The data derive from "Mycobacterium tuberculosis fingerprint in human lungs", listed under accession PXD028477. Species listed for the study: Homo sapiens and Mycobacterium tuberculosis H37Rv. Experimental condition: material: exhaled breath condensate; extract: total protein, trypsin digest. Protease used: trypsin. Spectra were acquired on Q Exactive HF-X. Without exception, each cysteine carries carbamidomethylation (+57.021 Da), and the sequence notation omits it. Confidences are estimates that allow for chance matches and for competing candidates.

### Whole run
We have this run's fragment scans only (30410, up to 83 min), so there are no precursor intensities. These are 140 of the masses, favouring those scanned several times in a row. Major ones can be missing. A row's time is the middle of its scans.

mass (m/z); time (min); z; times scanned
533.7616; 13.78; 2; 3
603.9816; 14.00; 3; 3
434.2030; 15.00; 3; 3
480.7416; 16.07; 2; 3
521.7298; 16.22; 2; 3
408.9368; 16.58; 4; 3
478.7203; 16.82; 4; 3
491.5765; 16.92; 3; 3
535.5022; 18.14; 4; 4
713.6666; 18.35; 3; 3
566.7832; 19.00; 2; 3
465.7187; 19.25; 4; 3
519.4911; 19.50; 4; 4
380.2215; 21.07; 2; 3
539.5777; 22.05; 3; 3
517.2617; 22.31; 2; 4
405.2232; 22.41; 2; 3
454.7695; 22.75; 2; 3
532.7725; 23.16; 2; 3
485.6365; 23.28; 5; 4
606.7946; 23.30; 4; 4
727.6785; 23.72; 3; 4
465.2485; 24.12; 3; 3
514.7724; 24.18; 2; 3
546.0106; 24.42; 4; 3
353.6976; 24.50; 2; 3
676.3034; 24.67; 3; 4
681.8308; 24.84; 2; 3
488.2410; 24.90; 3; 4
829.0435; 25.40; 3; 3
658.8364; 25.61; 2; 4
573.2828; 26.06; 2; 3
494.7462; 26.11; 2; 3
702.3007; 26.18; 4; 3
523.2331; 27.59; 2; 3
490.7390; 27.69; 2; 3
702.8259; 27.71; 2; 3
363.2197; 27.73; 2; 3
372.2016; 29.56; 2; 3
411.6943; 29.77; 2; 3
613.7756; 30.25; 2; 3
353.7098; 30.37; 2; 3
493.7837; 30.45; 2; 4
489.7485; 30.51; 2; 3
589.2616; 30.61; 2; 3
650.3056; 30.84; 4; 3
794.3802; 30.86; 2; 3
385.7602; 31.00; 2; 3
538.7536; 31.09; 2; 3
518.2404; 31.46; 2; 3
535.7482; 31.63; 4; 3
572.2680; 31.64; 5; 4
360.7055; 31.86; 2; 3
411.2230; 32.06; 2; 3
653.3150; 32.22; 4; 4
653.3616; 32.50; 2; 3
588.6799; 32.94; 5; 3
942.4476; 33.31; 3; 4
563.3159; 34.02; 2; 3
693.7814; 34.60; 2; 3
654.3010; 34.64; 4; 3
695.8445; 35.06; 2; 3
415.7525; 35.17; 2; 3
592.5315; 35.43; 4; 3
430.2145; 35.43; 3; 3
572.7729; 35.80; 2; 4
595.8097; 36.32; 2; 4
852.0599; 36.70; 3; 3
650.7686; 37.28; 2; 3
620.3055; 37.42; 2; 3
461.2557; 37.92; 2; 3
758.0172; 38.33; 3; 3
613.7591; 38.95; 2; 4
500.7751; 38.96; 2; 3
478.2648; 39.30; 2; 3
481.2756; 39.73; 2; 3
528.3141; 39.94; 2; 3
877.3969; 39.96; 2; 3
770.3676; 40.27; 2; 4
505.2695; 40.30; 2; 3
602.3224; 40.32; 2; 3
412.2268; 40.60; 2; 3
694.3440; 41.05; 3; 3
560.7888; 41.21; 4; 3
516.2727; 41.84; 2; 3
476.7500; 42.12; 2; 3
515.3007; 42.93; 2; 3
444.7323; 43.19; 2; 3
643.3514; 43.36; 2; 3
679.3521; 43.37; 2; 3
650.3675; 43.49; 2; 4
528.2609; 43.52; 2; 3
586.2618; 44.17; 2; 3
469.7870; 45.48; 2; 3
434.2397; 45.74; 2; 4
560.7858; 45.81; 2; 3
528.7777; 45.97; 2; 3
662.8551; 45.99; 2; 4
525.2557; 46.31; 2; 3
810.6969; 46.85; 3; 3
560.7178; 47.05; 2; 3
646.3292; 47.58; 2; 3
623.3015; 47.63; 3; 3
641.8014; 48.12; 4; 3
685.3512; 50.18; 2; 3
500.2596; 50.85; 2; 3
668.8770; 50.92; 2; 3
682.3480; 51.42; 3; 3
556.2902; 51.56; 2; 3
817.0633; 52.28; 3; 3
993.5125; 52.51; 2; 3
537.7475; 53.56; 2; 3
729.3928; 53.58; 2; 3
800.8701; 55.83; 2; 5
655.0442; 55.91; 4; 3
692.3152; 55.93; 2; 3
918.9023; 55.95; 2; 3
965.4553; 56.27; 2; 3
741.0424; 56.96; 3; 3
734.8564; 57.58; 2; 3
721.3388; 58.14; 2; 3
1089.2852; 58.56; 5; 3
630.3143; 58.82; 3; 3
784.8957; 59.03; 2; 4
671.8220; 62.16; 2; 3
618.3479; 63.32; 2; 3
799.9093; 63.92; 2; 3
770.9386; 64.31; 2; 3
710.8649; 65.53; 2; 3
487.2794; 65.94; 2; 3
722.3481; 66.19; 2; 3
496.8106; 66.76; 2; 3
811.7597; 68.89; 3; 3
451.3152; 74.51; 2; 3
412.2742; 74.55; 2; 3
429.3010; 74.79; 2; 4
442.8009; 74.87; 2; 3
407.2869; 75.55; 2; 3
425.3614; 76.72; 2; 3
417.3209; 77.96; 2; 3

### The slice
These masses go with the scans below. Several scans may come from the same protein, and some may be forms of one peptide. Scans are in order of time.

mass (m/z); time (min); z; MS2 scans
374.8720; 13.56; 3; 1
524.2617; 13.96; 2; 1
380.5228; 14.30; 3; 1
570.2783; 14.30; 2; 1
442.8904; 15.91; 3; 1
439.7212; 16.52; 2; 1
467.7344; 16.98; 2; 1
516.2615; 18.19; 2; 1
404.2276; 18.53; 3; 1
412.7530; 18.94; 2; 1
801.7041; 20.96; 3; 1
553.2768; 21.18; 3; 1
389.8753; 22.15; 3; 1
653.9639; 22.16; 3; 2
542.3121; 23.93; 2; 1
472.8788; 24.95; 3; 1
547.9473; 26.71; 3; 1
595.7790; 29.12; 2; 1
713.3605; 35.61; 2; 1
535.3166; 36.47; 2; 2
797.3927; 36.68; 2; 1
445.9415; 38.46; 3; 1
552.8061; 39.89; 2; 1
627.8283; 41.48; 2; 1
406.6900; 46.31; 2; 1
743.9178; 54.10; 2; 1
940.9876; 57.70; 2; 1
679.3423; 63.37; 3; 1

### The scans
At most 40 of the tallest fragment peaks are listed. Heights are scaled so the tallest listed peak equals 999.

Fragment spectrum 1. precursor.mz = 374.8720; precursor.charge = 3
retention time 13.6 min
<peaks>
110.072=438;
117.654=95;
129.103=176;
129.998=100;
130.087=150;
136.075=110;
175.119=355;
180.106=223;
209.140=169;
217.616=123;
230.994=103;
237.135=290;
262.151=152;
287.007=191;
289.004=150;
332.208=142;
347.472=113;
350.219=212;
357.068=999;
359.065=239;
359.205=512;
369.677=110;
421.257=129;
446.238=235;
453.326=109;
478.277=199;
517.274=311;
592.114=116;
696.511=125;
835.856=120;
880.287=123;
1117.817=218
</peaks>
Top hit: HVIAGQASPSR - 99%
Protein: Cell surface glycolipoprotein MPT83 (mpt83, P9WNF3)
Assigned peaks:
<peaks>
110.072=438 <immonium H>;
117.654=95 <?>;
129.103=176 <?>;
129.998=100 <?>;
130.087=150 <?>;
136.075=110 <?>;
175.119=355 <y1>;
180.106=223 <y3++>;
209.140=169 <a2>;
217.616=123 <?>;
230.994=103 <?>;
237.135=290 <b2>;
262.151=152 <y2>;
287.007=191 <?>;
289.004=150 <?>;
332.208=142 <b3-H2O>;
347.472=113 <?>;
350.219=212 <b3>;
357.068=999 <?>;
359.065=239 <?>;
359.205=512 <y3>;
369.677=110 <?>;
421.257=129 <b4>;
446.238=235 <y4>;
453.326=109 <?>;
478.277=199 <b5>;
517.274=311 <y5>;
592.114=116 <?>;
696.511=125 <?>;
835.856=120 <?>;
880.287=123 <?>;
1117.817=218 <?>
</peaks>

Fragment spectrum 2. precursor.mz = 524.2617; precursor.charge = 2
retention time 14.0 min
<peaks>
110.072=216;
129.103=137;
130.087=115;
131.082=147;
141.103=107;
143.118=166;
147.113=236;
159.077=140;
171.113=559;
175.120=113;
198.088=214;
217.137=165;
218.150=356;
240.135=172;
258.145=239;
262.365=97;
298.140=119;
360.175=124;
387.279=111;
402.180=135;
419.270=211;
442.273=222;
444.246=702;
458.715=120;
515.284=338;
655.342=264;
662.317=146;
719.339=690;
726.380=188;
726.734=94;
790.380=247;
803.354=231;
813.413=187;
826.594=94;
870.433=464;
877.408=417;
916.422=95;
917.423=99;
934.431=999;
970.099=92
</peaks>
Top hit: IGSAGM(ox)APEAK - 99%
Protein: Possible conserved exported protein (Rv0309, O07236)
Assigned peaks:
<peaks>
110.072=216 <?>;
129.103=137 <y1-H2O>;
130.087=115 <y1-NH3>;
131.082=147 <int. SA-CO>;
141.103=107 <?>;
143.118=166 <a2>;
147.113=236 <y1>;
159.077=140 <int. SA>;
171.113=559 <b2>;
175.120=113 <?>;
198.088=214 <?>;
217.137=165 <?>;
218.150=356 <y2>;
240.135=172 <b3-H2O>;
258.145=239 <b3>;
262.365=97 <?>;
298.140=119 <int. APE>;
360.175=124 <y7++>;
387.279=111 <?>;
402.180=135 <?>;
419.270=211 <?>;
442.273=222 <?>;
444.246=702 <y4>;
458.715=120 <y10-H2O++>;
515.284=338 <y5>;
655.342=264 <y7-CH4SO>;
662.317=146 <y6>;
719.339=690 <y7>;
726.380=188 <y8-CH4SO>;
726.734=94 <?>;
790.380=247 <y8>;
803.354=231 <?>;
813.413=187 <y9-CH4SO>;
826.594=94 <?>;
870.433=464 <y10-CH4SO>;
877.408=417 <y9>;
916.422=95 <y10-H2O>;
917.423=99 <y10-H2O isotope>;
934.431=999 <y10>;
970.099=92 <?>
</peaks>

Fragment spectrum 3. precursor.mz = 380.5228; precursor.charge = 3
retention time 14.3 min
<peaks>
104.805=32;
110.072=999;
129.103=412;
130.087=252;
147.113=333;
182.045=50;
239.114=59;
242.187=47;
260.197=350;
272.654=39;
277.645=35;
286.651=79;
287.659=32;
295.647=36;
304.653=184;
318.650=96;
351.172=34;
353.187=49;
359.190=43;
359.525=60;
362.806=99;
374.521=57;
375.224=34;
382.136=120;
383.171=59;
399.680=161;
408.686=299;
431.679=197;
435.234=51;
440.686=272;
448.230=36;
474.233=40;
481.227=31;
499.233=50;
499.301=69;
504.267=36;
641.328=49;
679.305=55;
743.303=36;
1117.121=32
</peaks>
Top hit: HTM(ox)LHEDLK - 99%
Protein: Citrate synthase 1 (gltA2, P9WPD5)
Assigned peaks:
<peaks>
104.805=32 <?>;
110.072=999 <immonium H>;
129.103=412 <y1-H2O>;
130.087=252 <y1-NH3>;
147.113=333 <y1>;
182.045=50 <?>;
239.114=59 <b2>;
242.187=47 <y2-H2O>;
260.197=350 <y2>;
272.654=39 <?>;
277.645=35 <?>;
286.651=79 <?>;
287.659=32 <?>;
295.647=36 <?>;
304.653=184 <?>;
318.650=96 <b5++>;
351.172=34 <?>;
353.187=49 <?>;
359.190=43 <precursor-CH4SO+++>;
359.525=60 <?>;
362.806=99 <?>;
374.521=57 <precursor-H2O+++>;
375.224=34 <y3>;
382.136=120 <int. HED>;
383.171=59 <b6++>;
399.680=161 <?>;
408.686=299 <?>;
431.679=197 <b7-H2O++>;
435.234=51 <b4-CH4SO>;
440.686=272 <b7++>;
448.230=36 <?>;
474.233=40 <?>;
481.227=31 <b4-H2O>;
499.233=50 <b4>;
499.301=69 <?>;
504.267=36 <y4>;
641.328=49 <y5>;
679.305=55 <?>;
743.303=36 <?>;
1117.121=32 <?>
</peaks>

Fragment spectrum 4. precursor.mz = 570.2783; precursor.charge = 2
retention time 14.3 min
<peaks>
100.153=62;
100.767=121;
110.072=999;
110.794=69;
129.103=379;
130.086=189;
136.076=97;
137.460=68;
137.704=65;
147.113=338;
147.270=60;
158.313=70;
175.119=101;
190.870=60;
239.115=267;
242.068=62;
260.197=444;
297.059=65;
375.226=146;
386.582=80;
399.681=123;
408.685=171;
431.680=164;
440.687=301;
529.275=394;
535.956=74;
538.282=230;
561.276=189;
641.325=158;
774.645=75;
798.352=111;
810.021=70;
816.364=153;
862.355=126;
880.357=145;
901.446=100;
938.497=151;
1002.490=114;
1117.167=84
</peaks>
The same neutral mass as scan 3, in a different charge state and at about the same time. The peaks in common include scan 3's b2, b7++, y1, y2, y3 and y5.
Top hit: HTM(ox)LHEDLK - 99%
Protein: Citrate synthase 1 (gltA2, P9WPD5)
Assigned peaks:
<peaks>
100.153=62 <?>;
100.767=121 <?>;
110.072=999 <immonium H>;
110.794=69 <?>;
129.103=379 <y1-H2O>;
130.086=189 <y1-NH3>;
136.076=97 <?>;
137.460=68 <?>;
137.704=65 <?>;
147.113=338 <y1>;
147.270=60 <?>;
158.313=70 <?>;
175.119=101 <?>;
190.870=60 <?>;
239.115=267 <b2>;
242.068=62 <?>;
260.197=444 <y2>;
297.059=65 <?>;
375.226=146 <y3>;
386.582=80 <?>;
399.681=123 <?>;
408.685=171 <?>;
431.680=164 <b7-H2O++>;
440.687=301 <b7++>;
529.275=394 <?>;
535.956=74 <?>;
538.282=230 <precursor-CH4SO++>;
561.276=189 <precursor-H2O++>;
641.325=158 <y5>;
774.645=75 <?>;
798.352=111 <?>;
810.021=70 <?>;
816.364=153 <b7-CH4SO>;
862.355=126 <b7-H2O>;
880.357=145 <b7>;
901.446=100 <y7>;
938.497=151 <y8-CH4SO>;
1002.490=114 <y8>;
1117.167=84 <?>
</peaks>

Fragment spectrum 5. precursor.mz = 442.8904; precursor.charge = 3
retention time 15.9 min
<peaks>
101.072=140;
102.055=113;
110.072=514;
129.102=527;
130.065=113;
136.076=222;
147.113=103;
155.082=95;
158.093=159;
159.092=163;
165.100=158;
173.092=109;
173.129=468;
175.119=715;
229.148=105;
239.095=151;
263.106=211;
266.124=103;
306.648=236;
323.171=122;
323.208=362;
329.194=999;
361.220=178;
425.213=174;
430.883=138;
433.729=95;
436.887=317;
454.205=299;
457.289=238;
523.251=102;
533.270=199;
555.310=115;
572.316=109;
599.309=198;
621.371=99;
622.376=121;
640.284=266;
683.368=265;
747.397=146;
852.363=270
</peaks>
Top hit: EADRWPDKPGR - 99%
Protein: Probable M18 family aminopeptidase 2 (apeB, P9WHT1)
Assigned peaks:
<peaks>
101.072=140 <?>;
102.055=113 <a1>;
110.072=514 <?>;
129.102=527 <?>;
130.065=113 <?>;
136.076=222 <?>;
147.113=103 <?>;
155.082=95 <int. PG>;
158.093=159 <y1-NH3>;
159.092=163 <immonium W>;
165.100=158 <y3++>;
173.092=109 <a2>;
173.129=468 <?>;
175.119=715 <y1>;
229.148=105 <y4++>;
239.095=151 <?>;
263.106=211 <?>;
266.124=103 <?>;
306.648=236 <?>;
323.171=122 <?>;
323.208=362 <?>;
329.194=999 <y3>;
361.220=178 <?>;
425.213=174 <?>;
430.883=138 <?>;
433.729=95 <?>;
436.887=317 <precursor-H2O+++>;
454.205=299 <b4-H2O>;
457.289=238 <y4>;
523.251=102 <?>;
533.270=199 <?>;
555.310=115 <?>;
572.316=109 <y5>;
599.309=198 <y10++>;
621.371=99 <?>;
622.376=121 <?>;
640.284=266 <b5-H2O>;
683.368=265 <?>;
747.397=146 <?>;
852.363=270 <b7-H2O>
</peaks>

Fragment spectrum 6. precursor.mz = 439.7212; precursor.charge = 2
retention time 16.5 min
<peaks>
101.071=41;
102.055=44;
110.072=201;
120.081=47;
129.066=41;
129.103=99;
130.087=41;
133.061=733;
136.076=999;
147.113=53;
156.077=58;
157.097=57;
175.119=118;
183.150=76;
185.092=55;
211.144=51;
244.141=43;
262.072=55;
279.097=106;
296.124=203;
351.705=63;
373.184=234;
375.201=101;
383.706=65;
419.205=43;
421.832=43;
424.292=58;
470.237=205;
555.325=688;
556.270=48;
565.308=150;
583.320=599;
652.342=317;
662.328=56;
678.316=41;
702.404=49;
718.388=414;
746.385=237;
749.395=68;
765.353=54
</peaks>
Top hit: RSEPIYN - 98%
Protein: Keratinocyte proline-rich protein (KPRP, Q5T749, Homo sapiens) (or a close relative)
Assigned peaks:
<peaks>
101.071=41 <?>;
102.055=44 <immonium E>;
110.072=201 <?>;
120.081=47 <?>;
129.066=41 <?>;
129.103=99 <?>;
130.087=41 <?>;
133.061=733 <y1>;
136.076=999 <immonium Y>;
147.113=53 <?>;
156.077=58 <?>;
157.097=57 <?>;
175.119=118 <?>;
183.150=76 <int. PI-CO>;
185.092=55 <?>;
211.144=51 <int. PI>;
244.141=43 <b2>;
262.072=55 <?>;
279.097=106 <y2-NH3>;
296.124=203 <y2>;
351.705=63 <?>;
373.184=234 <b3>;
375.201=101 <?>;
383.706=65 <?>;
419.205=43 <?>;
421.832=43 <?>;
424.292=58 <?>;
470.237=205 <b4>;
555.325=688 <a5>;
556.270=48 <?>;
565.308=150 <b5-H2O>;
583.320=599 <b5>;
652.342=317 <?>;
662.328=56 <?>;
678.316=41 <?>;
702.404=49 <?>;
718.388=414 <a6>;
746.385=237 <b6>;
749.395=68 <?>;
765.353=54 <?>
</peaks>

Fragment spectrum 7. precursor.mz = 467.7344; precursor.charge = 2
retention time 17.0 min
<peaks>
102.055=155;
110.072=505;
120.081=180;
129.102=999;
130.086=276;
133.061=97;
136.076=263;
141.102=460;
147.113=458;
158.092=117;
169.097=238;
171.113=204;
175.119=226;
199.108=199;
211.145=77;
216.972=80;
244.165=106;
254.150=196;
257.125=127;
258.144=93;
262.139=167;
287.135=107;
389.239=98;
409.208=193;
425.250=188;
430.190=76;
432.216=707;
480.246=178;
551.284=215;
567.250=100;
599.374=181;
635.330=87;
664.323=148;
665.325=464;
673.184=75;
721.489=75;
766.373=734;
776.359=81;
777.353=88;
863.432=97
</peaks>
Top hit: APTNAAFDK - 99%
Protein: Cell surface glycolipoprotein MPT83 (mpt83, P9WNF3)
Assigned peaks:
<peaks>
102.055=155 <?>;
110.072=505 <?>;
120.081=180 <immonium F>;
129.102=999 <y1-H2O>;
130.086=276 <y1-NH3>;
133.061=97 <?>;
136.076=263 <?>;
141.102=460 <a2>;
147.113=458 <y1>;
158.092=117 <?>;
169.097=238 <b2>;
171.113=204 <int. PT-CO>;
175.119=226 <?>;
199.108=199 <int. PT>;
211.145=77 <?>;
216.972=80 <?>;
244.165=106 <?>;
254.150=196 <?>;
257.125=127 <int. NAA>;
258.144=93 <?>;
262.139=167 <y2>;
287.135=107 <int. TNA>;
389.239=98 <?>;
409.208=193 <y3>;
425.250=188 <?>;
430.190=76 <?>;
432.216=707 <y8++>;
480.246=178 <y4>;
551.284=215 <y5>;
567.250=100 <?>;
599.374=181 <?>;
635.330=87 <?>;
664.323=148 <?>;
665.325=464 <y6>;
673.184=75 <?>;
721.489=75 <?>;
766.373=734 <y7>;
776.359=81 <?>;
777.353=88 <?>;
863.432=97 <y8>
</peaks>

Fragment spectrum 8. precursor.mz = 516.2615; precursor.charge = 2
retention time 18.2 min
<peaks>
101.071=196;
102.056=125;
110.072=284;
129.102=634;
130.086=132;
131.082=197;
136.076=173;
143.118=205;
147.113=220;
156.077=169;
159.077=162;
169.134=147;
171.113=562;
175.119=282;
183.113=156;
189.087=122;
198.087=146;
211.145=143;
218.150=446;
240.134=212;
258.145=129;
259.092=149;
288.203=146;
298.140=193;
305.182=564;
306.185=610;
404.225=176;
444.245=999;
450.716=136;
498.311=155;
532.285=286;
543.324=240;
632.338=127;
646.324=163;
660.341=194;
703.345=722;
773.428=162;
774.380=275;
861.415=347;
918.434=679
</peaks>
Relative to scan 2, this peptide measures about 16.00 Da lighter. Recurring here: that scan's b2, b3, y1, y2 and y4. Moved by the same mass: that scan's y6 to 646.32, y7 to 703.35, y8 to 774.38, y9 to 861.42, y10 to 918.43.
Top hit: IGSAGMAPEAK - 99%
Protein: Possible conserved exported protein (Rv0309, O07236)
Assigned peaks:
<peaks>
101.071=196 <?>;
102.056=125 <immonium E>;
110.072=284 <?>;
129.102=634 <y1-H2O>;
130.086=132 <y1-NH3>;
131.082=197 <int. SA-CO>;
136.076=173 <?>;
143.118=205 <a2>;
147.113=220 <y1>;
156.077=169 <?>;
159.077=162 <int. SA>;
169.134=147 <?>;
171.113=562 <b2>;
175.119=282 <?>;
183.113=156 <?>;
189.087=122 <?>;
198.087=146 <?>;
211.145=143 <?>;
218.150=446 <y2>;
240.134=212 <b3-H2O>;
258.145=129 <b3>;
259.092=149 <?>;
288.203=146 <?>;
298.140=193 <int. APE>;
305.182=564 <?>;
306.185=610 <?>;
404.225=176 <?>;
444.245=999 <y4>;
450.716=136 <y10-H2O++>;
498.311=155 <?>;
532.285=286 <?>;
543.324=240 <?>;
632.338=127 <?>;
646.324=163 <y6>;
660.341=194 <?>;
703.345=722 <y7>;
773.428=162 <?>;
774.380=275 <y8>;
861.415=347 <y9>;
918.434=679 <y10>
</peaks>

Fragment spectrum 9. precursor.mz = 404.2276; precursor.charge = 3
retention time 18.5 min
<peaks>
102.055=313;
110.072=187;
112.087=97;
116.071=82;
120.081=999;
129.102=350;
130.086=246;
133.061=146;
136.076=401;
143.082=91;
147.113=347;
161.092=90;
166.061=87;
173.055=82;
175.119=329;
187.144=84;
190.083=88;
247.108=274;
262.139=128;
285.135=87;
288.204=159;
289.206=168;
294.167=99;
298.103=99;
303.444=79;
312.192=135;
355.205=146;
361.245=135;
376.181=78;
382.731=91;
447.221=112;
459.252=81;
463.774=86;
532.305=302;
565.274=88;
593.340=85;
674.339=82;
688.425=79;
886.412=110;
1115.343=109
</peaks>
Top hit: FHRPILANDK - 99%
Protein: UPF0336 protein Rv0504c (Rv0504c, P9WFK3)
Assigned peaks:
<peaks>
102.055=313 <?>;
110.072=187 <immonium H>;
112.087=97 <immonium R-NH3>;
116.071=82 <?>;
120.081=999 <immonium F>;
129.102=350 <y1-H2O>;
130.086=246 <y1-NH3>;
133.061=146 <?>;
136.076=401 <?>;
143.082=91 <?>;
147.113=347 <y1>;
161.092=90 <?>;
166.061=87 <?>;
173.055=82 <?>;
175.119=329 <?>;
187.144=84 <?>;
190.083=88 <?>;
247.108=274 <?>;
262.139=128 <y2>;
285.135=87 <b2>;
288.204=159 <?>;
289.206=168 <?>;
294.167=99 <?>;
298.103=99 <?>;
303.444=79 <?>;
312.192=135 <?>;
355.205=146 <y9+++>;
361.245=135 <?>;
376.181=78 <y3>;
382.731=91 <b6++>;
447.221=112 <y4>;
459.252=81 <?>;
463.774=86 <y8++>;
532.305=302 <y9++>;
565.274=88 <?>;
593.340=85 <?>;
674.339=82 <?>;
688.425=79 <?>;
886.412=110 <?>;
1115.343=109 <?>
</peaks>

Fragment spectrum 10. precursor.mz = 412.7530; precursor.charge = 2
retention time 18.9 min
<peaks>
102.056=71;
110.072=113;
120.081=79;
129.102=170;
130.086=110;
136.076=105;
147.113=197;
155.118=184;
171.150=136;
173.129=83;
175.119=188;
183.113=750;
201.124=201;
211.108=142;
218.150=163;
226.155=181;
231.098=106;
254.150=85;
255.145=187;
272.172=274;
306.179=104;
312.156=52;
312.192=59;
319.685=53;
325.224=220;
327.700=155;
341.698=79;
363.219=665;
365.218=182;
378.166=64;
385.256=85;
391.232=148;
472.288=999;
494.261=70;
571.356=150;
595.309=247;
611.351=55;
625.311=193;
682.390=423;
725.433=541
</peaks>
Top hit: none found

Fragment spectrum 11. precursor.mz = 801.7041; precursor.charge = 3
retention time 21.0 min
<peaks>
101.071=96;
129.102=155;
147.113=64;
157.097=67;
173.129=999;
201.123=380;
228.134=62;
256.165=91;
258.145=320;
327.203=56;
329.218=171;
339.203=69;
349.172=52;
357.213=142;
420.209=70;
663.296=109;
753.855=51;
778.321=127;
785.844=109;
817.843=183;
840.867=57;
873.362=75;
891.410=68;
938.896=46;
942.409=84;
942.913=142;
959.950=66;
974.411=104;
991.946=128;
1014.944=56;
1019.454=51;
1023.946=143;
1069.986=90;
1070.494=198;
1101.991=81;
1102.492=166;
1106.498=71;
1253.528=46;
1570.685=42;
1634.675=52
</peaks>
Top hit: TVGVVANQPM(ox)HM(ox)SGAIDNEASDK - 99%
Protein: Biotin-dependent long chain acyl-coenzyme A carboxylase beta4 subunit (accD4, O53578)
Assigned peaks:
<peaks>
101.071=96 <immonium Q>;
129.102=155 <y1-H2O>;
147.113=64 <y1>;
157.097=67 <int. VG>;
173.129=999 <a2>;
201.123=380 <b2>;
228.134=62 <?>;
256.165=91 <int. VGV>;
258.145=320 <b3>;
327.203=56 <int. GVVA>;
329.218=171 <a4>;
339.203=69 <b4-H2O>;
349.172=52 <y3>;
357.213=142 <b4>;
420.209=70 <y4>;
663.296=109 <y6>;
753.855=51 <?>;
778.321=127 <y7>;
785.844=109 <y15-CH4SO++>;
817.843=183 <y15++>;
840.867=57 <?>;
873.362=75 <y16-NH3++>;
891.410=68 <y8>;
938.896=46 <y17++>;
942.409=84 <y18-CH4SO++>;
942.913=142 <y18-CH4SO++ isotope>;
959.950=66 <?>;
974.411=104 <y18++>;
991.946=128 <y19-CH4SO++>;
1014.944=56 <y19-H2O++>;
1019.454=51 <?>;
1023.946=143 <y19++>;
1069.986=90 <y21-CH4SO++>;
1070.494=198 <y21-CH4SO++ isotope>;
1101.991=81 <y21++>;
1102.492=166 <y21++ isotope>;
1106.498=71 <y11>;
1253.528=46 <y12>;
1570.685=42 <y15-CH4SO>;
1634.675=52 <y15>
</peaks>

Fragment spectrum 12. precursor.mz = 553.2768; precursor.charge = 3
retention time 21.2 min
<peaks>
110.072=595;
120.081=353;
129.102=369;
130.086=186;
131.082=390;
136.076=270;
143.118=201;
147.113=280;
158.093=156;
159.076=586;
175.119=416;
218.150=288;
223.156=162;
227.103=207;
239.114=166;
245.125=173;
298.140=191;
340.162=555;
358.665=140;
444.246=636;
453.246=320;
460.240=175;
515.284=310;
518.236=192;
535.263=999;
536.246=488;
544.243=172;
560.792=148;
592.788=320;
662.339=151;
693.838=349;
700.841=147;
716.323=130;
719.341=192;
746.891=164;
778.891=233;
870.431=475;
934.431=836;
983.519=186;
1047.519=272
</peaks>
Compared with scan 2, the neutral mass is about 610.30 Da heavier. Recurring here: that scan's y1, y2, y4, y5, y7 and y10.
Top hit: TGITTHIGSAGM(ox)APEAK - 99%
Protein: Possible conserved exported protein (Rv0309, O07236)
Assigned peaks:
<peaks>
110.072=595 <immonium H>;
120.081=353 <?>;
129.102=369 <y1-H2O>;
130.086=186 <y1-NH3>;
131.082=390 <a2>;
136.076=270 <?>;
143.118=201 <?>;
147.113=280 <y1>;
158.093=156 <?>;
159.076=586 <b2>;
175.119=416 <?>;
218.150=288 <y2>;
223.156=162 <?>;
227.103=207 <int. PE>;
239.114=166 <int. TH>;
245.125=173 <?>;
298.140=191 <int. APE>;
340.162=555 <int. TTH>;
358.665=140 <?>;
444.246=636 <y4>;
453.246=320 <int. ITTH>;
460.240=175 <?>;
515.284=310 <y5>;
518.236=192 <?>;
535.263=999 <?>;
536.246=488 <?>;
544.243=172 <?>;
560.792=148 <y12-CH4SO++>;
592.788=320 <y12++>;
662.339=151 <?>;
693.838=349 <y14++>;
700.841=147 <?>;
716.323=130 <?>;
719.341=192 <y7>;
746.891=164 <y16-CH4SO++>;
778.891=233 <y16++>;
870.431=475 <y10-CH4SO>;
934.431=836 <y10>;
983.519=186 <y11-CH4SO>;
1047.519=272 <y11>
</peaks>

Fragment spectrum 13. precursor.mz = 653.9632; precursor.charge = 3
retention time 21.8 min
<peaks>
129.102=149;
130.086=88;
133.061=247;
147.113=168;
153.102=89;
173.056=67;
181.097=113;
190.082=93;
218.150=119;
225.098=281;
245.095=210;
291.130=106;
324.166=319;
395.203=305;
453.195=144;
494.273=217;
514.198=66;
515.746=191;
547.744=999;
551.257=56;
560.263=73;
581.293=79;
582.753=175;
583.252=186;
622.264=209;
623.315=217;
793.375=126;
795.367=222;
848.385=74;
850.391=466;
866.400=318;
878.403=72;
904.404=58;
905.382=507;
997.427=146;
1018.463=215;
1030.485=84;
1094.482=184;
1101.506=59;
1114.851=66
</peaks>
Top hit: SHVAVEDGAPM(ox)GPDEYAAK - 99%
Protein: Putative S-adenosyl-L-methionine-dependent methyltransferase Rv0281 (Rv0281, P9WFI9)
Assigned peaks:
<peaks>
129.102=149 <y1-H2O>;
130.086=88 <y1-NH3>;
133.061=247 <?>;
147.113=168 <y1>;
153.102=89 <?>;
173.056=67 <int. DG>;
181.097=113 <?>;
190.082=93 <?>;
218.150=119 <y2>;
225.098=281 <b2>;
245.095=210 <int. PM(ox)>;
291.130=106 <?>;
324.166=319 <b3>;
395.203=305 <b4>;
453.195=144 <?>;
494.273=217 <b5>;
514.198=66 <int. PM(ox)GPD>;
515.746=191 <y10-CH4SO++>;
547.744=999 <y10++>;
551.257=56 <?>;
560.263=73 <?>;
581.293=79 <y5>;
582.753=175 <?>;
583.252=186 <?>;
622.264=209 <?>;
623.315=217 <b6>;
793.375=126 <y7>;
795.367=222 <b8>;
848.385=74 <b9-H2O>;
850.391=466 <y8>;
866.400=318 <b9>;
878.403=72 <?>;
904.404=58 <?>;
905.382=507 <?>;
997.427=146 <y9>;
1018.463=215 <?>;
1030.485=84 <y10-CH4SO>;
1094.482=184 <y10>;
1101.506=59 <?>;
1114.851=66 <?>
</peaks>

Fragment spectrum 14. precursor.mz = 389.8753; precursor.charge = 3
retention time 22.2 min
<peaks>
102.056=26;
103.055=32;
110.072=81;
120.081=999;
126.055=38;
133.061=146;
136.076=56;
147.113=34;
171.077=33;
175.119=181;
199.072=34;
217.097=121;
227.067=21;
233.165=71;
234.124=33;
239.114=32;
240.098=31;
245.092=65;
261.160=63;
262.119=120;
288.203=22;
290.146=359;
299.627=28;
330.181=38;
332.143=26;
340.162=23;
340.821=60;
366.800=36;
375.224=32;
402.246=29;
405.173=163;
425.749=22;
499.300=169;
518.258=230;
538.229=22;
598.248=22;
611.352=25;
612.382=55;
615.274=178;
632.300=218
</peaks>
Top hit: ESTTHLPNLR - 99%
Protein: Phosphopantetheine adenylyltransferase (coaD, P9WPA5)
Assigned peaks:
<peaks>
102.056=26 <a1>;
103.055=32 <?>;
110.072=81 <immonium H>;
120.081=999 <?>;
126.055=38 <?>;
133.061=146 <?>;
136.076=56 <?>;
147.113=34 <?>;
171.077=33 <?>;
175.119=181 <y1>;
199.072=34 <b2-H2O>;
217.097=121 <?>;
227.067=21 <?>;
233.165=71 <?>;
234.124=33 <?>;
239.114=32 <?>;
240.098=31 <?>;
245.092=65 <?>;
261.160=63 <?>;
262.119=120 <?>;
288.203=22 <y2>;
290.146=359 <?>;
299.627=28 <?>;
330.181=38 <?>;
332.143=26 <?>;
340.162=23 <?>;
340.821=60 <?>;
366.800=36 <?>;
375.224=32 <y6++>;
402.246=29 <y3>;
405.173=163 <?>;
425.749=22 <y7++>;
499.300=169 <y4>;
518.258=230 <?>;
538.229=22 <b5-H2O>;
598.248=22 <?>;
611.352=25 <?>;
612.382=55 <y5>;
615.274=178 <?>;
632.300=218 <?>
</peaks>

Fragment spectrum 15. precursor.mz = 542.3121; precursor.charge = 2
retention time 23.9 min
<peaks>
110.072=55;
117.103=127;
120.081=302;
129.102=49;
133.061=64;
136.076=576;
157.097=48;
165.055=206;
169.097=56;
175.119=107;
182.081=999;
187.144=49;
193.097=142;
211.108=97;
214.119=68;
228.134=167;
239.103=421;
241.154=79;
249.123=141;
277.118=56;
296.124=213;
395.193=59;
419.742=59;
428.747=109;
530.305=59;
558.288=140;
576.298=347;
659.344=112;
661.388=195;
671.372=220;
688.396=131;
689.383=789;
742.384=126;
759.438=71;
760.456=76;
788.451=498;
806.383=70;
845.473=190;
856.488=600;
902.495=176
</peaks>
Top hit: VQPATEVIAR - 90%
Protein: Ribonuclease VapC10 (vapC10, P9WFA7)
Assigned peaks:
<peaks>
110.072=55 <?>;
117.103=127 <?>;
120.081=302 <?>;
129.102=49 <?>;
133.061=64 <?>;
136.076=576 <?>;
157.097=48 <?>;
165.055=206 <?>;
169.097=56 <?>;
175.119=107 <y1>;
182.081=999 <?>;
187.144=49 <?>;
193.097=142 <?>;
211.108=97 <b2-NH3>;
214.119=68 <?>;
228.134=167 <b2>;
239.103=421 <?>;
241.154=79 <?>;
249.123=141 <?>;
277.118=56 <?>;
296.124=213 <?>;
395.193=59 <?>;
419.742=59 <y8-H2O++>;
428.747=109 <y8++>;
530.305=59 <?>;
558.288=140 <?>;
576.298=347 <?>;
659.344=112 <?>;
661.388=195 <?>;
671.372=220 <y6-NH3>;
688.396=131 <y6>;
689.383=789 <?>;
742.384=126 <?>;
759.438=71 <y7>;
760.456=76 <?>;
788.451=498 <?>;
806.383=70 <?>;
845.473=190 <?>;
856.488=600 <y8>;
902.495=176 <?>
</peaks>

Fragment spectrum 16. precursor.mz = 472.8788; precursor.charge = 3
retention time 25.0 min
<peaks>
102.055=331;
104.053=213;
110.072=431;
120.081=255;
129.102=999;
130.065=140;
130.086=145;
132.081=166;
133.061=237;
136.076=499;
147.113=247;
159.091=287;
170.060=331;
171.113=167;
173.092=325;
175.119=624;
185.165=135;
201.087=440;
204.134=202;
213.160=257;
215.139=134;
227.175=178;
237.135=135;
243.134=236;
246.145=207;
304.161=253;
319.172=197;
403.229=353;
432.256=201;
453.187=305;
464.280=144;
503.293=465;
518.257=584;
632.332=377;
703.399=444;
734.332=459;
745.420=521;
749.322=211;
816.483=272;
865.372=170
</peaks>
Top hit: WEHVMSEDVER - 99%
Protein: Iron-dependent repressor IdeR (ideR, P9WMH1)
Assigned peaks:
<peaks>
102.055=331 <immonium E>;
104.053=213 <immonium M>;
110.072=431 <immonium H>;
120.081=255 <?>;
129.102=999 <?>;
130.065=140 <?>;
130.086=145 <?>;
132.081=166 <?>;
133.061=237 <?>;
136.076=499 <?>;
147.113=247 <?>;
159.091=287 <immonium W>;
170.060=331 <?>;
171.113=167 <?>;
173.092=325 <?>;
175.119=624 <y1>;
185.165=135 <?>;
201.087=440 <?>;
204.134=202 <?>;
213.160=257 <?>;
215.139=134 <?>;
227.175=178 <?>;
237.135=135 <?>;
243.134=236 <?>;
246.145=207 <?>;
304.161=253 <y2>;
319.172=197 <?>;
403.229=353 <y3>;
432.256=201 <?>;
453.187=305 <b3>;
464.280=144 <?>;
503.293=465 <?>;
518.257=584 <y4>;
632.332=377 <?>;
703.399=444 <?>;
734.332=459 <y6>;
745.420=521 <?>;
749.322=211 <?>;
816.483=272 <?>;
865.372=170 <y7>
</peaks>

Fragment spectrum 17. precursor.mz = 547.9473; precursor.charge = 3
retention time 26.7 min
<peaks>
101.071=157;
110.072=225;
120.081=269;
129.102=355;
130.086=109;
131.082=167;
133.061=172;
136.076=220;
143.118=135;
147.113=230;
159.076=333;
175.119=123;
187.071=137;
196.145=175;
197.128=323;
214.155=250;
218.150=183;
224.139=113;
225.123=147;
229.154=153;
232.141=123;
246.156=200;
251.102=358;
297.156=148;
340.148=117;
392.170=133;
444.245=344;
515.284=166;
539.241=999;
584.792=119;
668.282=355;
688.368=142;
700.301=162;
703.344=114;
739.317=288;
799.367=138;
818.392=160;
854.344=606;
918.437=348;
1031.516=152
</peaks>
Against scan 12, this peptide measures about 15.99 Da lighter. Shared peaks include scan 12's b2, y1, y2, y4 and y5. Moved by the same mass, divided by the ion's charge: scan 12's y7 to 703.34, y10 to 918.44, y11 to 1031.52, y12++ to 584.79.
Top hit: TGITTHIGSAGMAPEAK - 99%
Protein: Possible conserved exported protein (Rv0309, O07236)
Assigned peaks:
<peaks>
101.071=157 <?>;
110.072=225 <immonium H>;
120.081=269 <?>;
129.102=355 <y1-H2O>;
130.086=109 <y1-NH3>;
131.082=167 <a2>;
133.061=172 <?>;
136.076=220 <?>;
143.118=135 <?>;
147.113=230 <y1>;
159.076=333 <b2>;
175.119=123 <?>;
187.071=137 <?>;
196.145=175 <?>;
197.128=323 <?>;
214.155=250 <?>;
218.150=183 <y2>;
224.139=113 <?>;
225.123=147 <?>;
229.154=153 <?>;
232.141=123 <?>;
246.156=200 <?>;
251.102=358 <?>;
297.156=148 <b6-H2O++>;
340.148=117 <?>;
392.170=133 <?>;
444.245=344 <y4>;
515.284=166 <y5>;
539.241=999 <?>;
584.792=119 <y12++>;
668.282=355 <?>;
688.368=142 <?>;
700.301=162 <?>;
703.344=114 <y7>;
739.317=288 <?>;
799.367=138 <?>;
818.392=160 <?>;
854.344=606 <?>;
918.437=348 <y10>;
1031.516=152 <y11>
</peaks>

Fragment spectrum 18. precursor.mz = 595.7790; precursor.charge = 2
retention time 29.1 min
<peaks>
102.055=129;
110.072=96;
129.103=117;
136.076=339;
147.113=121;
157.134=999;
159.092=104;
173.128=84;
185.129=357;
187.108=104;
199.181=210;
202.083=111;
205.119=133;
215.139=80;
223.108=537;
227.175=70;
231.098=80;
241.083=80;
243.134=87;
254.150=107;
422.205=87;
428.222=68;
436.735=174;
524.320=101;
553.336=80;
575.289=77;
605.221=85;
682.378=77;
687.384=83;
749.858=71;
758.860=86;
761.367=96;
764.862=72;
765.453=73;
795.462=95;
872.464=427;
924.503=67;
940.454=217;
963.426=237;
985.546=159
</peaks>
Top hit: SYGGAYAVMGSK - 90%
Protein: Biotin-dependent long chain acyl-coenzyme A carboxylase beta4 subunit (accD4, O53578)
Assigned peaks:
<peaks>
102.055=129 <?>;
110.072=96 <?>;
129.103=117 <y1-H2O>;
136.076=339 <immonium Y>;
147.113=121 <y1>;
157.134=999 <?>;
159.092=104 <?>;
173.128=84 <?>;
185.129=357 <?>;
187.108=104 <?>;
199.181=210 <?>;
202.083=111 <?>;
205.119=133 <?>;
215.139=80 <?>;
223.108=537 <a2>;
227.175=70 <?>;
231.098=80 <?>;
241.083=80 <?>;
243.134=87 <?>;
254.150=107 <?>;
422.205=87 <y4>;
428.222=68 <?>;
436.735=174 <?>;
524.320=101 <?>;
553.336=80 <?>;
575.289=77 <y6-NH3>;
605.221=85 <?>;
682.378=77 <?>;
687.384=83 <?>;
749.858=71 <?>;
758.860=86 <?>;
761.367=96 <?>;
764.862=72 <?>;
765.453=73 <?>;
795.462=95 <?>;
872.464=427 <?>;
924.503=67 <?>;
940.454=217 <y10>;
963.426=237 <?>;
985.546=159 <?>
</peaks>

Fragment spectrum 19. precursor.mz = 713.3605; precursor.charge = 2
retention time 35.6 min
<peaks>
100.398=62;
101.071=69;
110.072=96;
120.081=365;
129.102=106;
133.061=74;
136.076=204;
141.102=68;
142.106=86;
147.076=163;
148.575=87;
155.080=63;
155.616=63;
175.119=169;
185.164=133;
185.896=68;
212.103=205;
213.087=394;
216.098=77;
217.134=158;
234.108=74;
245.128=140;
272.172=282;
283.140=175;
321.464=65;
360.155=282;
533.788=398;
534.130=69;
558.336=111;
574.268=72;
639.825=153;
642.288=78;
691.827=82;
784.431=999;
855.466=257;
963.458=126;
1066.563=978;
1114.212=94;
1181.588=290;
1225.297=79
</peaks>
Top hit: FPDPNAPEAQAIR - 99%
Protein: Biotin-dependent long chain acyl-coenzyme A carboxylase beta4 subunit (accD4, O53578)
Assigned peaks:
<peaks>
100.398=62 <?>;
101.071=69 <immonium Q>;
110.072=96 <?>;
120.081=365 <immonium F>;
129.102=106 <?>;
133.061=74 <?>;
136.076=204 <?>;
141.102=68 <?>;
142.106=86 <?>;
147.076=163 <?>;
148.575=87 <?>;
155.080=63 <?>;
155.616=63 <?>;
175.119=169 <y1>;
185.164=133 <?>;
185.896=68 <?>;
212.103=205 <int. PN>;
213.087=394 <int. PD>;
216.098=77 <?>;
217.134=158 <a2>;
234.108=74 <?>;
245.128=140 <b2>;
272.172=282 <?>;
283.140=175 <int. PNA>;
321.464=65 <?>;
360.155=282 <b3>;
533.788=398 <y10++>;
534.130=69 <?>;
558.336=111 <y5>;
574.268=72 <?>;
639.825=153 <y12++>;
642.288=78 <b6>;
691.827=82 <?>;
784.431=999 <y7>;
855.466=257 <y8>;
963.458=126 <?>;
1066.563=978 <y10>;
1114.212=94 <?>;
1181.588=290 <y11>;
1225.297=79 <?>
</peaks>

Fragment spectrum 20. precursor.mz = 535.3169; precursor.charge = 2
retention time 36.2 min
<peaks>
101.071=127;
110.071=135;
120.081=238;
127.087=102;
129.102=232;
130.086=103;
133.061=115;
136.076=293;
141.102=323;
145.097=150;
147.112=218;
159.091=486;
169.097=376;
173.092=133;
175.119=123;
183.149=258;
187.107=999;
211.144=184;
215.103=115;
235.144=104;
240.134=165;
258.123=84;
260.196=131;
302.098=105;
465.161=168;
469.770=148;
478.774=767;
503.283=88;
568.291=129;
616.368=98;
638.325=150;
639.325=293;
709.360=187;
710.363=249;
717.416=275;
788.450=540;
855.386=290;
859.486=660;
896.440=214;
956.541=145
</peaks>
Top hit: LPAATIDQLK - 99%
Protein: Cell surface glycolipoprotein MPT83 (mpt83, P9WNF3)
Assigned peaks:
<peaks>
101.071=127 <immonium Q>;
110.071=135 <?>;
120.081=238 <?>;
127.087=102 <?>;
129.102=232 <y1-H2O>;
130.086=103 <y1-NH3>;
133.061=115 <?>;
136.076=293 <?>;
141.102=323 <?>;
145.097=150 <?>;
147.112=218 <y1>;
159.091=486 <?>;
169.097=376 <?>;
173.092=133 <?>;
175.119=123 <?>;
183.149=258 <a2>;
187.107=999 <?>;
211.144=184 <b2>;
215.103=115 <?>;
235.144=104 <?>;
240.134=165 <int. PAA>;
258.123=84 <?>;
260.196=131 <y2>;
302.098=105 <?>;
465.161=168 <?>;
469.770=148 <y9-H2O++>;
478.774=767 <y9++>;
503.283=88 <y4>;
568.291=129 <?>;
616.368=98 <y5>;
638.325=150 <?>;
639.325=293 <?>;
709.360=187 <?>;
710.363=249 <?>;
717.416=275 <y6>;
788.450=540 <y7>;
855.386=290 <?>;
859.486=660 <y8>;
896.440=214 <?>;
956.541=145 <y9>
</peaks>

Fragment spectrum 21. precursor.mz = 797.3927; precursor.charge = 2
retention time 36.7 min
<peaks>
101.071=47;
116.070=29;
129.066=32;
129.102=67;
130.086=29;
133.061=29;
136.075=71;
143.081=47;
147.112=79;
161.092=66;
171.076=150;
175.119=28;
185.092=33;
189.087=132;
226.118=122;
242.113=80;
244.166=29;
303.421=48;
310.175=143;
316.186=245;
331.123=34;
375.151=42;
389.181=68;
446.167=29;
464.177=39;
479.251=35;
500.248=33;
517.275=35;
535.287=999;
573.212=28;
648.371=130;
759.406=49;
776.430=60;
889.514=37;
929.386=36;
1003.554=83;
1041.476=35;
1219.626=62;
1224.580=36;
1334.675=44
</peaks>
Top hit: STADSENLQIPQYK - 99%
Protein: Possible conserved exported protein (Rv0309, O07236)
Assigned peaks:
<peaks>
101.071=47 <immonium Q>;
116.070=29 <?>;
129.066=32 <?>;
129.102=67 <y1-H2O>;
130.086=29 <y1-NH3>;
133.061=29 <?>;
136.075=71 <immonium Y>;
143.081=47 <?>;
147.112=79 <y1>;
161.092=66 <a2>;
171.076=150 <b2-H2O>;
175.119=28 <?>;
185.092=33 <?>;
189.087=132 <b2>;
226.118=122 <int. PQ>;
242.113=80 <b3-H2O>;
244.166=29 <?>;
303.421=48 <?>;
310.175=143 <y2>;
316.186=245 <?>;
331.123=34 <int. SEN>;
375.151=42 <b4>;
389.181=68 <int. PQY>;
446.167=29 <?>;
464.177=39 <?>;
479.251=35 <?>;
500.248=33 <?>;
517.275=35 <y4-H2O>;
535.287=999 <y4>;
573.212=28 <b6-H2O>;
648.371=130 <y5>;
759.406=49 <y6-NH3>;
776.430=60 <y6>;
889.514=37 <y7>;
929.386=36 <b9-NH3>;
1003.554=83 <y8>;
1041.476=35 <b10-H2O>;
1219.626=62 <y10>;
1224.580=36 <?>;
1334.675=44 <?>
</peaks>

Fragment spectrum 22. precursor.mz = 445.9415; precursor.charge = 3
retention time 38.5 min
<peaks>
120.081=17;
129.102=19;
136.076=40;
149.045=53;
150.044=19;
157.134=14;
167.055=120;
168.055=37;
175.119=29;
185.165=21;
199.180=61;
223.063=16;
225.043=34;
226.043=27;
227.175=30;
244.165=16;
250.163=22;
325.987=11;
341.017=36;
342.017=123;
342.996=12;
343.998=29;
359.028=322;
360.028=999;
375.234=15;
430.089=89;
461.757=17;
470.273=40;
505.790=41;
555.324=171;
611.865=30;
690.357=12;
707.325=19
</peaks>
Top hit: LLVAPVRPDSLR - 95%
Protein: Uncharacterized protein (Rv0349, O06300)
Assigned peaks:
<peaks>
120.081=17 <?>;
129.102=19 <?>;
136.076=40 <?>;
149.045=53 <?>;
150.044=19 <?>;
157.134=14 <?>;
167.055=120 <?>;
168.055=37 <?>;
175.119=29 <y1>;
185.165=21 <?>;
199.180=61 <a2>;
223.063=16 <?>;
225.043=34 <?>;
226.043=27 <?>;
227.175=30 <b2>;
244.165=16 <?>;
250.163=22 <?>;
325.987=11 <?>;
341.017=36 <?>;
342.017=123 <?>;
342.996=12 <?>;
343.998=29 <?>;
359.028=322 <?>;
360.028=999 <?>;
375.234=15 <y3>;
430.089=89 <?>;
461.757=17 <y8-NH3++>;
470.273=40 <y8++>;
505.790=41 <y9++>;
555.324=171 <y10++>;
611.865=30 <y11++>;
690.357=12 <?>;
707.325=19 <?>
</peaks>

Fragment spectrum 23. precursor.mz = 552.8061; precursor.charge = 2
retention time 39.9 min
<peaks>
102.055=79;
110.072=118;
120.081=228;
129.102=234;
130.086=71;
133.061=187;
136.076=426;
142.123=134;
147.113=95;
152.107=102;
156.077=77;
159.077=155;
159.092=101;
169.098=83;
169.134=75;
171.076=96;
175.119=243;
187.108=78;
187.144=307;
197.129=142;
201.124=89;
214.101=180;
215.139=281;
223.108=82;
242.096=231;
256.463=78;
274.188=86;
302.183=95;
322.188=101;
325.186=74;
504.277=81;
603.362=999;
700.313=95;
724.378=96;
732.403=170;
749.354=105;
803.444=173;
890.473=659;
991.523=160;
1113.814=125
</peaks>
Top hit: LTSAEPALFR - 99%
Protein: Conserved protein (Rv2680, O86317)
Assigned peaks:
<peaks>
102.055=79 <immonium E>;
110.072=118 <?>;
120.081=228 <immonium F>;
129.102=234 <?>;
130.086=71 <?>;
133.061=187 <?>;
136.076=426 <?>;
142.123=134 <?>;
147.113=95 <?>;
152.107=102 <?>;
156.077=77 <?>;
159.077=155 <int. SA>;
159.092=101 <?>;
169.098=83 <int. PA>;
169.134=75 <?>;
171.076=96 <?>;
175.119=243 <y1>;
187.108=78 <?>;
187.144=307 <a2>;
197.129=142 <b2-H2O>;
201.124=89 <?>;
214.101=180 <?>;
215.139=281 <b2>;
223.108=82 <?>;
242.096=231 <?>;
256.463=78 <?>;
274.188=86 <?>;
302.183=95 <y5++>;
322.188=101 <y2>;
325.186=74 <?>;
504.277=81 <?>;
603.362=999 <y5>;
700.313=95 <?>;
724.378=96 <?>;
732.403=170 <y6>;
749.354=105 <?>;
803.444=173 <y7>;
890.473=659 <y8>;
991.523=160 <y9>;
1113.814=125 <?>
</peaks>

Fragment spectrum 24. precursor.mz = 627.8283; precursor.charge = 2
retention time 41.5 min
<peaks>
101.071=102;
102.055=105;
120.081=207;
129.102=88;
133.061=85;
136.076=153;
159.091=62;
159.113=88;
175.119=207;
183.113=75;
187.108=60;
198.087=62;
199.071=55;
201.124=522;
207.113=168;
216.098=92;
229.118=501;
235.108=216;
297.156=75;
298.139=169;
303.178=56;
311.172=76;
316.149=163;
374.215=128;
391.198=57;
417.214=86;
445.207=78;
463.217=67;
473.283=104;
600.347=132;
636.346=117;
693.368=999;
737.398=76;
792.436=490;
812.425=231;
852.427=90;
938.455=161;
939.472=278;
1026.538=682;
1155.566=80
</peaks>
Top hit: VESFVGYVAQR - 99%
Protein: Probable M18 family aminopeptidase 2 (apeB, P9WHT1)
Assigned peaks:
<peaks>
101.071=102 <immonium Q>;
102.055=105 <immonium E>;
120.081=207 <immonium F>;
129.102=88 <?>;
133.061=85 <?>;
136.076=153 <immonium Y>;
159.091=62 <?>;
159.113=88 <?>;
175.119=207 <y1>;
183.113=75 <?>;
187.108=60 <?>;
198.087=62 <?>;
199.071=55 <?>;
201.124=522 <a2>;
207.113=168 <int. SF-CO>;
216.098=92 <?>;
229.118=501 <b2>;
235.108=216 <int. SF>;
297.156=75 <?>;
298.139=169 <b3-H2O>;
303.178=56 <y2>;
311.172=76 <?>;
316.149=163 <b3>;
374.215=128 <y3>;
391.198=57 <int. SFVG>;
417.214=86 <?>;
445.207=78 <b4-H2O>;
463.217=67 <b4>;
473.283=104 <y4>;
600.347=132 <?>;
636.346=117 <y5>;
693.368=999 <y6>;
737.398=76 <?>;
792.436=490 <y7>;
812.425=231 <?>;
852.427=90 <?>;
938.455=161 <?>;
939.472=278 <?>;
1026.538=682 <y9>;
1155.566=80 <?>
</peaks>

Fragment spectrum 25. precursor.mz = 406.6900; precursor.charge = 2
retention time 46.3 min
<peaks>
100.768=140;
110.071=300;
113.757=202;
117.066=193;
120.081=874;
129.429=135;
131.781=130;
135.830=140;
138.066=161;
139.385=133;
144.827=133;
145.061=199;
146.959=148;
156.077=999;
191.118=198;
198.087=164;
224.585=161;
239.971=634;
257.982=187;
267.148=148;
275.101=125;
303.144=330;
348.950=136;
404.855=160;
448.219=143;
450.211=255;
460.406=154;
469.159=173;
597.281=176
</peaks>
Top hit: GSAFFFH - 99%
Protein: Possible conserved exported protein (Rv0309, O07236)
Assigned peaks:
<peaks>
100.768=140 <?>;
110.071=300 <immonium H>;
113.757=202 <?>;
117.066=193 <a2>;
120.081=874 <immonium F>;
129.429=135 <?>;
131.781=130 <?>;
135.830=140 <?>;
138.066=161 <y1-H2O>;
139.385=133 <?>;
144.827=133 <?>;
145.061=199 <b2>;
146.959=148 <?>;
156.077=999 <y1>;
191.118=198 <?>;
198.087=164 <b3-H2O>;
224.585=161 <?>;
239.971=634 <?>;
257.982=187 <?>;
267.148=148 <?>;
275.101=125 <?>;
303.144=330 <y2>;
348.950=136 <?>;
404.855=160 <?>;
448.219=143 <?>;
450.211=255 <y3>;
460.406=154 <?>;
469.159=173 <?>;
597.281=176 <y4>
</peaks>

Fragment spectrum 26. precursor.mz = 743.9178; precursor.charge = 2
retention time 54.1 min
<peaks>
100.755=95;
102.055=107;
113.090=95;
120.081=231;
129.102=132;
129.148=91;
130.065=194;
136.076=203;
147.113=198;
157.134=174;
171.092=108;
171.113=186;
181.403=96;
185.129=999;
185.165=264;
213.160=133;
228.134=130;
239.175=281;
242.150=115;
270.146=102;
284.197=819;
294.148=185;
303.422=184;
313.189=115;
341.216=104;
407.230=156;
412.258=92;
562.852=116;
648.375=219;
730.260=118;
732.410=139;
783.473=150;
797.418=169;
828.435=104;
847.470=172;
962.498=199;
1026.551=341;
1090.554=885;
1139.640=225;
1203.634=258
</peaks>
Top hit: IAVIGADGAAQLLM(ox)K - 99%
Protein: Biotin-dependent long chain acyl-coenzyme A carboxylase beta4 subunit (accD4, O53578)
Assigned peaks:
<peaks>
100.755=95 <?>;
102.055=107 <?>;
113.090=95 <?>;
120.081=231 <?>;
129.102=132 <y1-H2O>;
129.148=91 <?>;
130.065=194 <?>;
136.076=203 <?>;
147.113=198 <y1>;
157.134=174 <a2>;
171.092=108 <?>;
171.113=186 <int. AV>;
181.403=96 <?>;
185.129=999 <b2>;
185.165=264 <int. VI-CO>;
213.160=133 <int. VI>;
228.134=130 <?>;
239.175=281 <?>;
242.150=115 <int. QL>;
270.146=102 <?>;
284.197=819 <b3>;
294.148=185 <y2>;
303.422=184 <?>;
313.189=115 <int. AQL>;
341.216=104 <int. AVIG>;
407.230=156 <y3>;
412.258=92 <?>;
562.852=116 <?>;
648.375=219 <y5>;
730.260=118 <?>;
732.410=139 <?>;
783.473=150 <y8-CH4SO>;
797.418=169 <?>;
828.435=104 <?>;
847.470=172 <y8>;
962.498=199 <y9>;
1026.551=341 <y11-CH4SO>;
1090.554=885 <y11>;
1139.640=225 <y12-CH4SO>;
1203.634=258 <y12>
</peaks>

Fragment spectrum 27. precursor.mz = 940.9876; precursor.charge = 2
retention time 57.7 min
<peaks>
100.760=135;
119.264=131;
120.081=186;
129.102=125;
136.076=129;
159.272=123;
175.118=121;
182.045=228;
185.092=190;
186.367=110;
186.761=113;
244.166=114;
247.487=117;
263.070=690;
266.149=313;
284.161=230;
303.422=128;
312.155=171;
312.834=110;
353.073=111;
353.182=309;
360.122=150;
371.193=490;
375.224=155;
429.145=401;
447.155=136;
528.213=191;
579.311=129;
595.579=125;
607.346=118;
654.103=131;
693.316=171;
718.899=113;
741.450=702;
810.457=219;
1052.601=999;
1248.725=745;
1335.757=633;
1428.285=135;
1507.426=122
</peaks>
Top hit: DM(ox)PSVSPVPVDPVAVVEK - 90%
Protein: Threonine synthase (thrC, P9WG59)
Assigned peaks:
<peaks>
100.760=135 <?>;
119.264=131 <?>;
120.081=186 <?>;
129.102=125 <y1-H2O>;
136.076=129 <?>;
159.272=123 <?>;
175.118=121 <?>;
182.045=228 <?>;
185.092=190 <int. PS>;
186.367=110 <?>;
186.761=113 <?>;
244.166=114 <?>;
247.487=117 <?>;
263.070=690 <b2>;
266.149=313 <int. PSV-H2O>;
284.161=230 <int. PSV>;
303.422=128 <?>;
312.155=171 <int. PVD>;
312.834=110 <?>;
353.073=111 <?>;
353.182=309 <?>;
360.122=150 <b3>;
371.193=490 <int. PSVS>;
375.224=155 <y3>;
429.145=401 <b4-H2O>;
447.155=136 <b4>;
528.213=191 <b5-H2O>;
579.311=129 <int. PVDPVA>;
595.579=125 <?>;
607.346=118 <?>;
654.103=131 <?>;
693.316=171 <?>;
718.899=113 <?>;
741.450=702 <y7>;
810.457=219 <?>;
1052.601=999 <y10>;
1248.725=745 <y12>;
1335.757=633 <y13>;
1428.285=135 <?>;
1507.426=122 <?>
</peaks>

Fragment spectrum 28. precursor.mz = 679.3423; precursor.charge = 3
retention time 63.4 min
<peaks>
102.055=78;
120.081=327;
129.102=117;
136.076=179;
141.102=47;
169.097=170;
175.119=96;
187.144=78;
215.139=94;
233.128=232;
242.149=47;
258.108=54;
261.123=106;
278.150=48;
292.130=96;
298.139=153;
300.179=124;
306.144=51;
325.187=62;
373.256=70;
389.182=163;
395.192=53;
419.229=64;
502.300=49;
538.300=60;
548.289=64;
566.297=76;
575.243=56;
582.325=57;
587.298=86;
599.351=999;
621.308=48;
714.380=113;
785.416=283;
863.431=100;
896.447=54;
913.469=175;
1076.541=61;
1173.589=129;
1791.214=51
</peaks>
Top hit: LTFGFPAEPYQADPEVVR - 99%
Protein: Citrate synthase 1 (gltA2, P9WPD5)
Assigned peaks:
<peaks>
102.055=78 <immonium E>;
120.081=327 <immonium F>;
129.102=117 <?>;
136.076=179 <immonium Y>;
141.102=47 <int. PA-CO>;
169.097=170 <int. PA>;
175.119=96 <y1>;
187.144=78 <a2>;
215.139=94 <b2>;
233.128=232 <int. PY-CO>;
242.149=47 <?>;
258.108=54 <?>;
261.123=106 <int. PY>;
278.150=48 <?>;
292.130=96 <int. YQ>;
298.139=153 <int. PAE>;
300.179=124 <y5++>;
306.144=51 <int. TFG>;
325.187=62 <?>;
373.256=70 <y3>;
389.182=163 <int. PYQ>;
395.192=53 <int. PAEP>;
419.229=64 <b4>;
502.300=49 <y4>;
538.300=60 <a5>;
548.289=64 <b5-H2O>;
566.297=76 <b5>;
575.243=56 <int. PYQAD>;
582.325=57 <y5-NH3>;
587.298=86 <y10++>;
599.351=999 <y5>;
621.308=48 <?>;
714.380=113 <y6>;
785.416=283 <y7>;
863.431=100 <b8>;
896.447=54 <y8-NH3>;
913.469=175 <y8>;
1076.541=61 <y9>;
1173.589=129 <y10>;
1791.214=51 <?>
</peaks>

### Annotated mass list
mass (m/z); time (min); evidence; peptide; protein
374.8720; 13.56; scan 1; HVIAGQASPSR; mpt83
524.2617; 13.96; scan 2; IGSAGM(ox)APEAK; Possible conserved exported protein (O07236)
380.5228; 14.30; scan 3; HTM(ox)LHEDLK; gltA2
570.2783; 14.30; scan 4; HTM(ox)LHEDLK; gltA2
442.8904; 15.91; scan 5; EADRWPDKPGR; apeB
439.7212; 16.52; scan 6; RSEPIYN; KPRP (or a close relative)
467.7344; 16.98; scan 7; APTNAAFDK; mpt83
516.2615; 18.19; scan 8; IGSAGMAPEAK; Possible conserved exported protein (O07236)
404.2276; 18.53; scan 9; FHRPILANDK; Rv0504c
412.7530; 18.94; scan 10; unlabelled; -
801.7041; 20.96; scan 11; TVGVVANQPM(ox)HM(ox)SGAIDNEASDK; accD4
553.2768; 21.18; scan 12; TGITTHIGSAGM(ox)APEAK; Possible conserved exported protein (O07236)
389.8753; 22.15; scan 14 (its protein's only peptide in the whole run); ESTTHLPNLR; coaD (rests on one peptide)
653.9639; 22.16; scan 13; SHVAVEDGAPM(ox)GPDEYAAK; Rv0281
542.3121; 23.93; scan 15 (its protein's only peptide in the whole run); VQPATEVIAR; vapC10 (rests on one peptide)
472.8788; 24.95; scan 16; WEHVMSEDVER; ideR
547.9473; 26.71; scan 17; TGITTHIGSAGMAPEAK; Possible conserved exported protein (O07236)
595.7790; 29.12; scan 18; SYGGAYAVMGSK; accD4
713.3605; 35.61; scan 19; FPDPNAPEAQAIR; accD4
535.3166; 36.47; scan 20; LPAATIDQLK; mpt83
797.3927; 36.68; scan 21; STADSENLQIPQYK; Possible conserved exported protein (O07236)
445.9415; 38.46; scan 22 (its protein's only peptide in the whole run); LLVAPVRPDSLR; Uncharacterized protein (O06300) (rests on one peptide)
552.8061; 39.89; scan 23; LTSAEPALFR; Conserved protein (O86317)
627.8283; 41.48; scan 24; VESFVGYVAQR; apeB
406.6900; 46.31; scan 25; GSAFFFH; Possible conserved exported protein (O07236)
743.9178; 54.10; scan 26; IAVIGADGAAQLLM(ox)K; accD4
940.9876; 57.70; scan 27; DM(ox)PSVSPVPVDPVAVVEK; thrC
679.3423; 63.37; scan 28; LTFGFPAEPYQADPEVVR; gltA2

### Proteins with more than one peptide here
- Scans 1, 7 and 20: 3 peptides of Cell surface glycolipoprotein MPT83 (mpt83, P9WNF3). These scans cover residues 126-144 and 157-167 of its 220 residues.
- Scans 2, 8, 12, 17, 21 and 25: 4 peptides of Possible conserved exported protein (Rv0309, O07236). These scans cover residues 71-87, 148-161 and 177-183 of its 218 residues.
- Scans 3, 4 and 28: 2 peptides of Citrate synthase 1 (gltA2, P9WPD5). These scans cover residues 113-121 and 203-220 of its 431 residues.
- Scans 5 and 24: 2 peptides of Probable M18 family aminopeptidase 2 (apeB, P9WHT1). These scans cover residues 39-49 and 179-189 of its 433 residues.
- Scans 11, 18, 19 and 26: 4 peptides of Biotin-dependent long chain acyl-coenzyme A carboxylase beta4 subunit (accD4, O53578). These scans cover residues 324-346, 407-418, 433-447 and 449-461 of its 522 residues.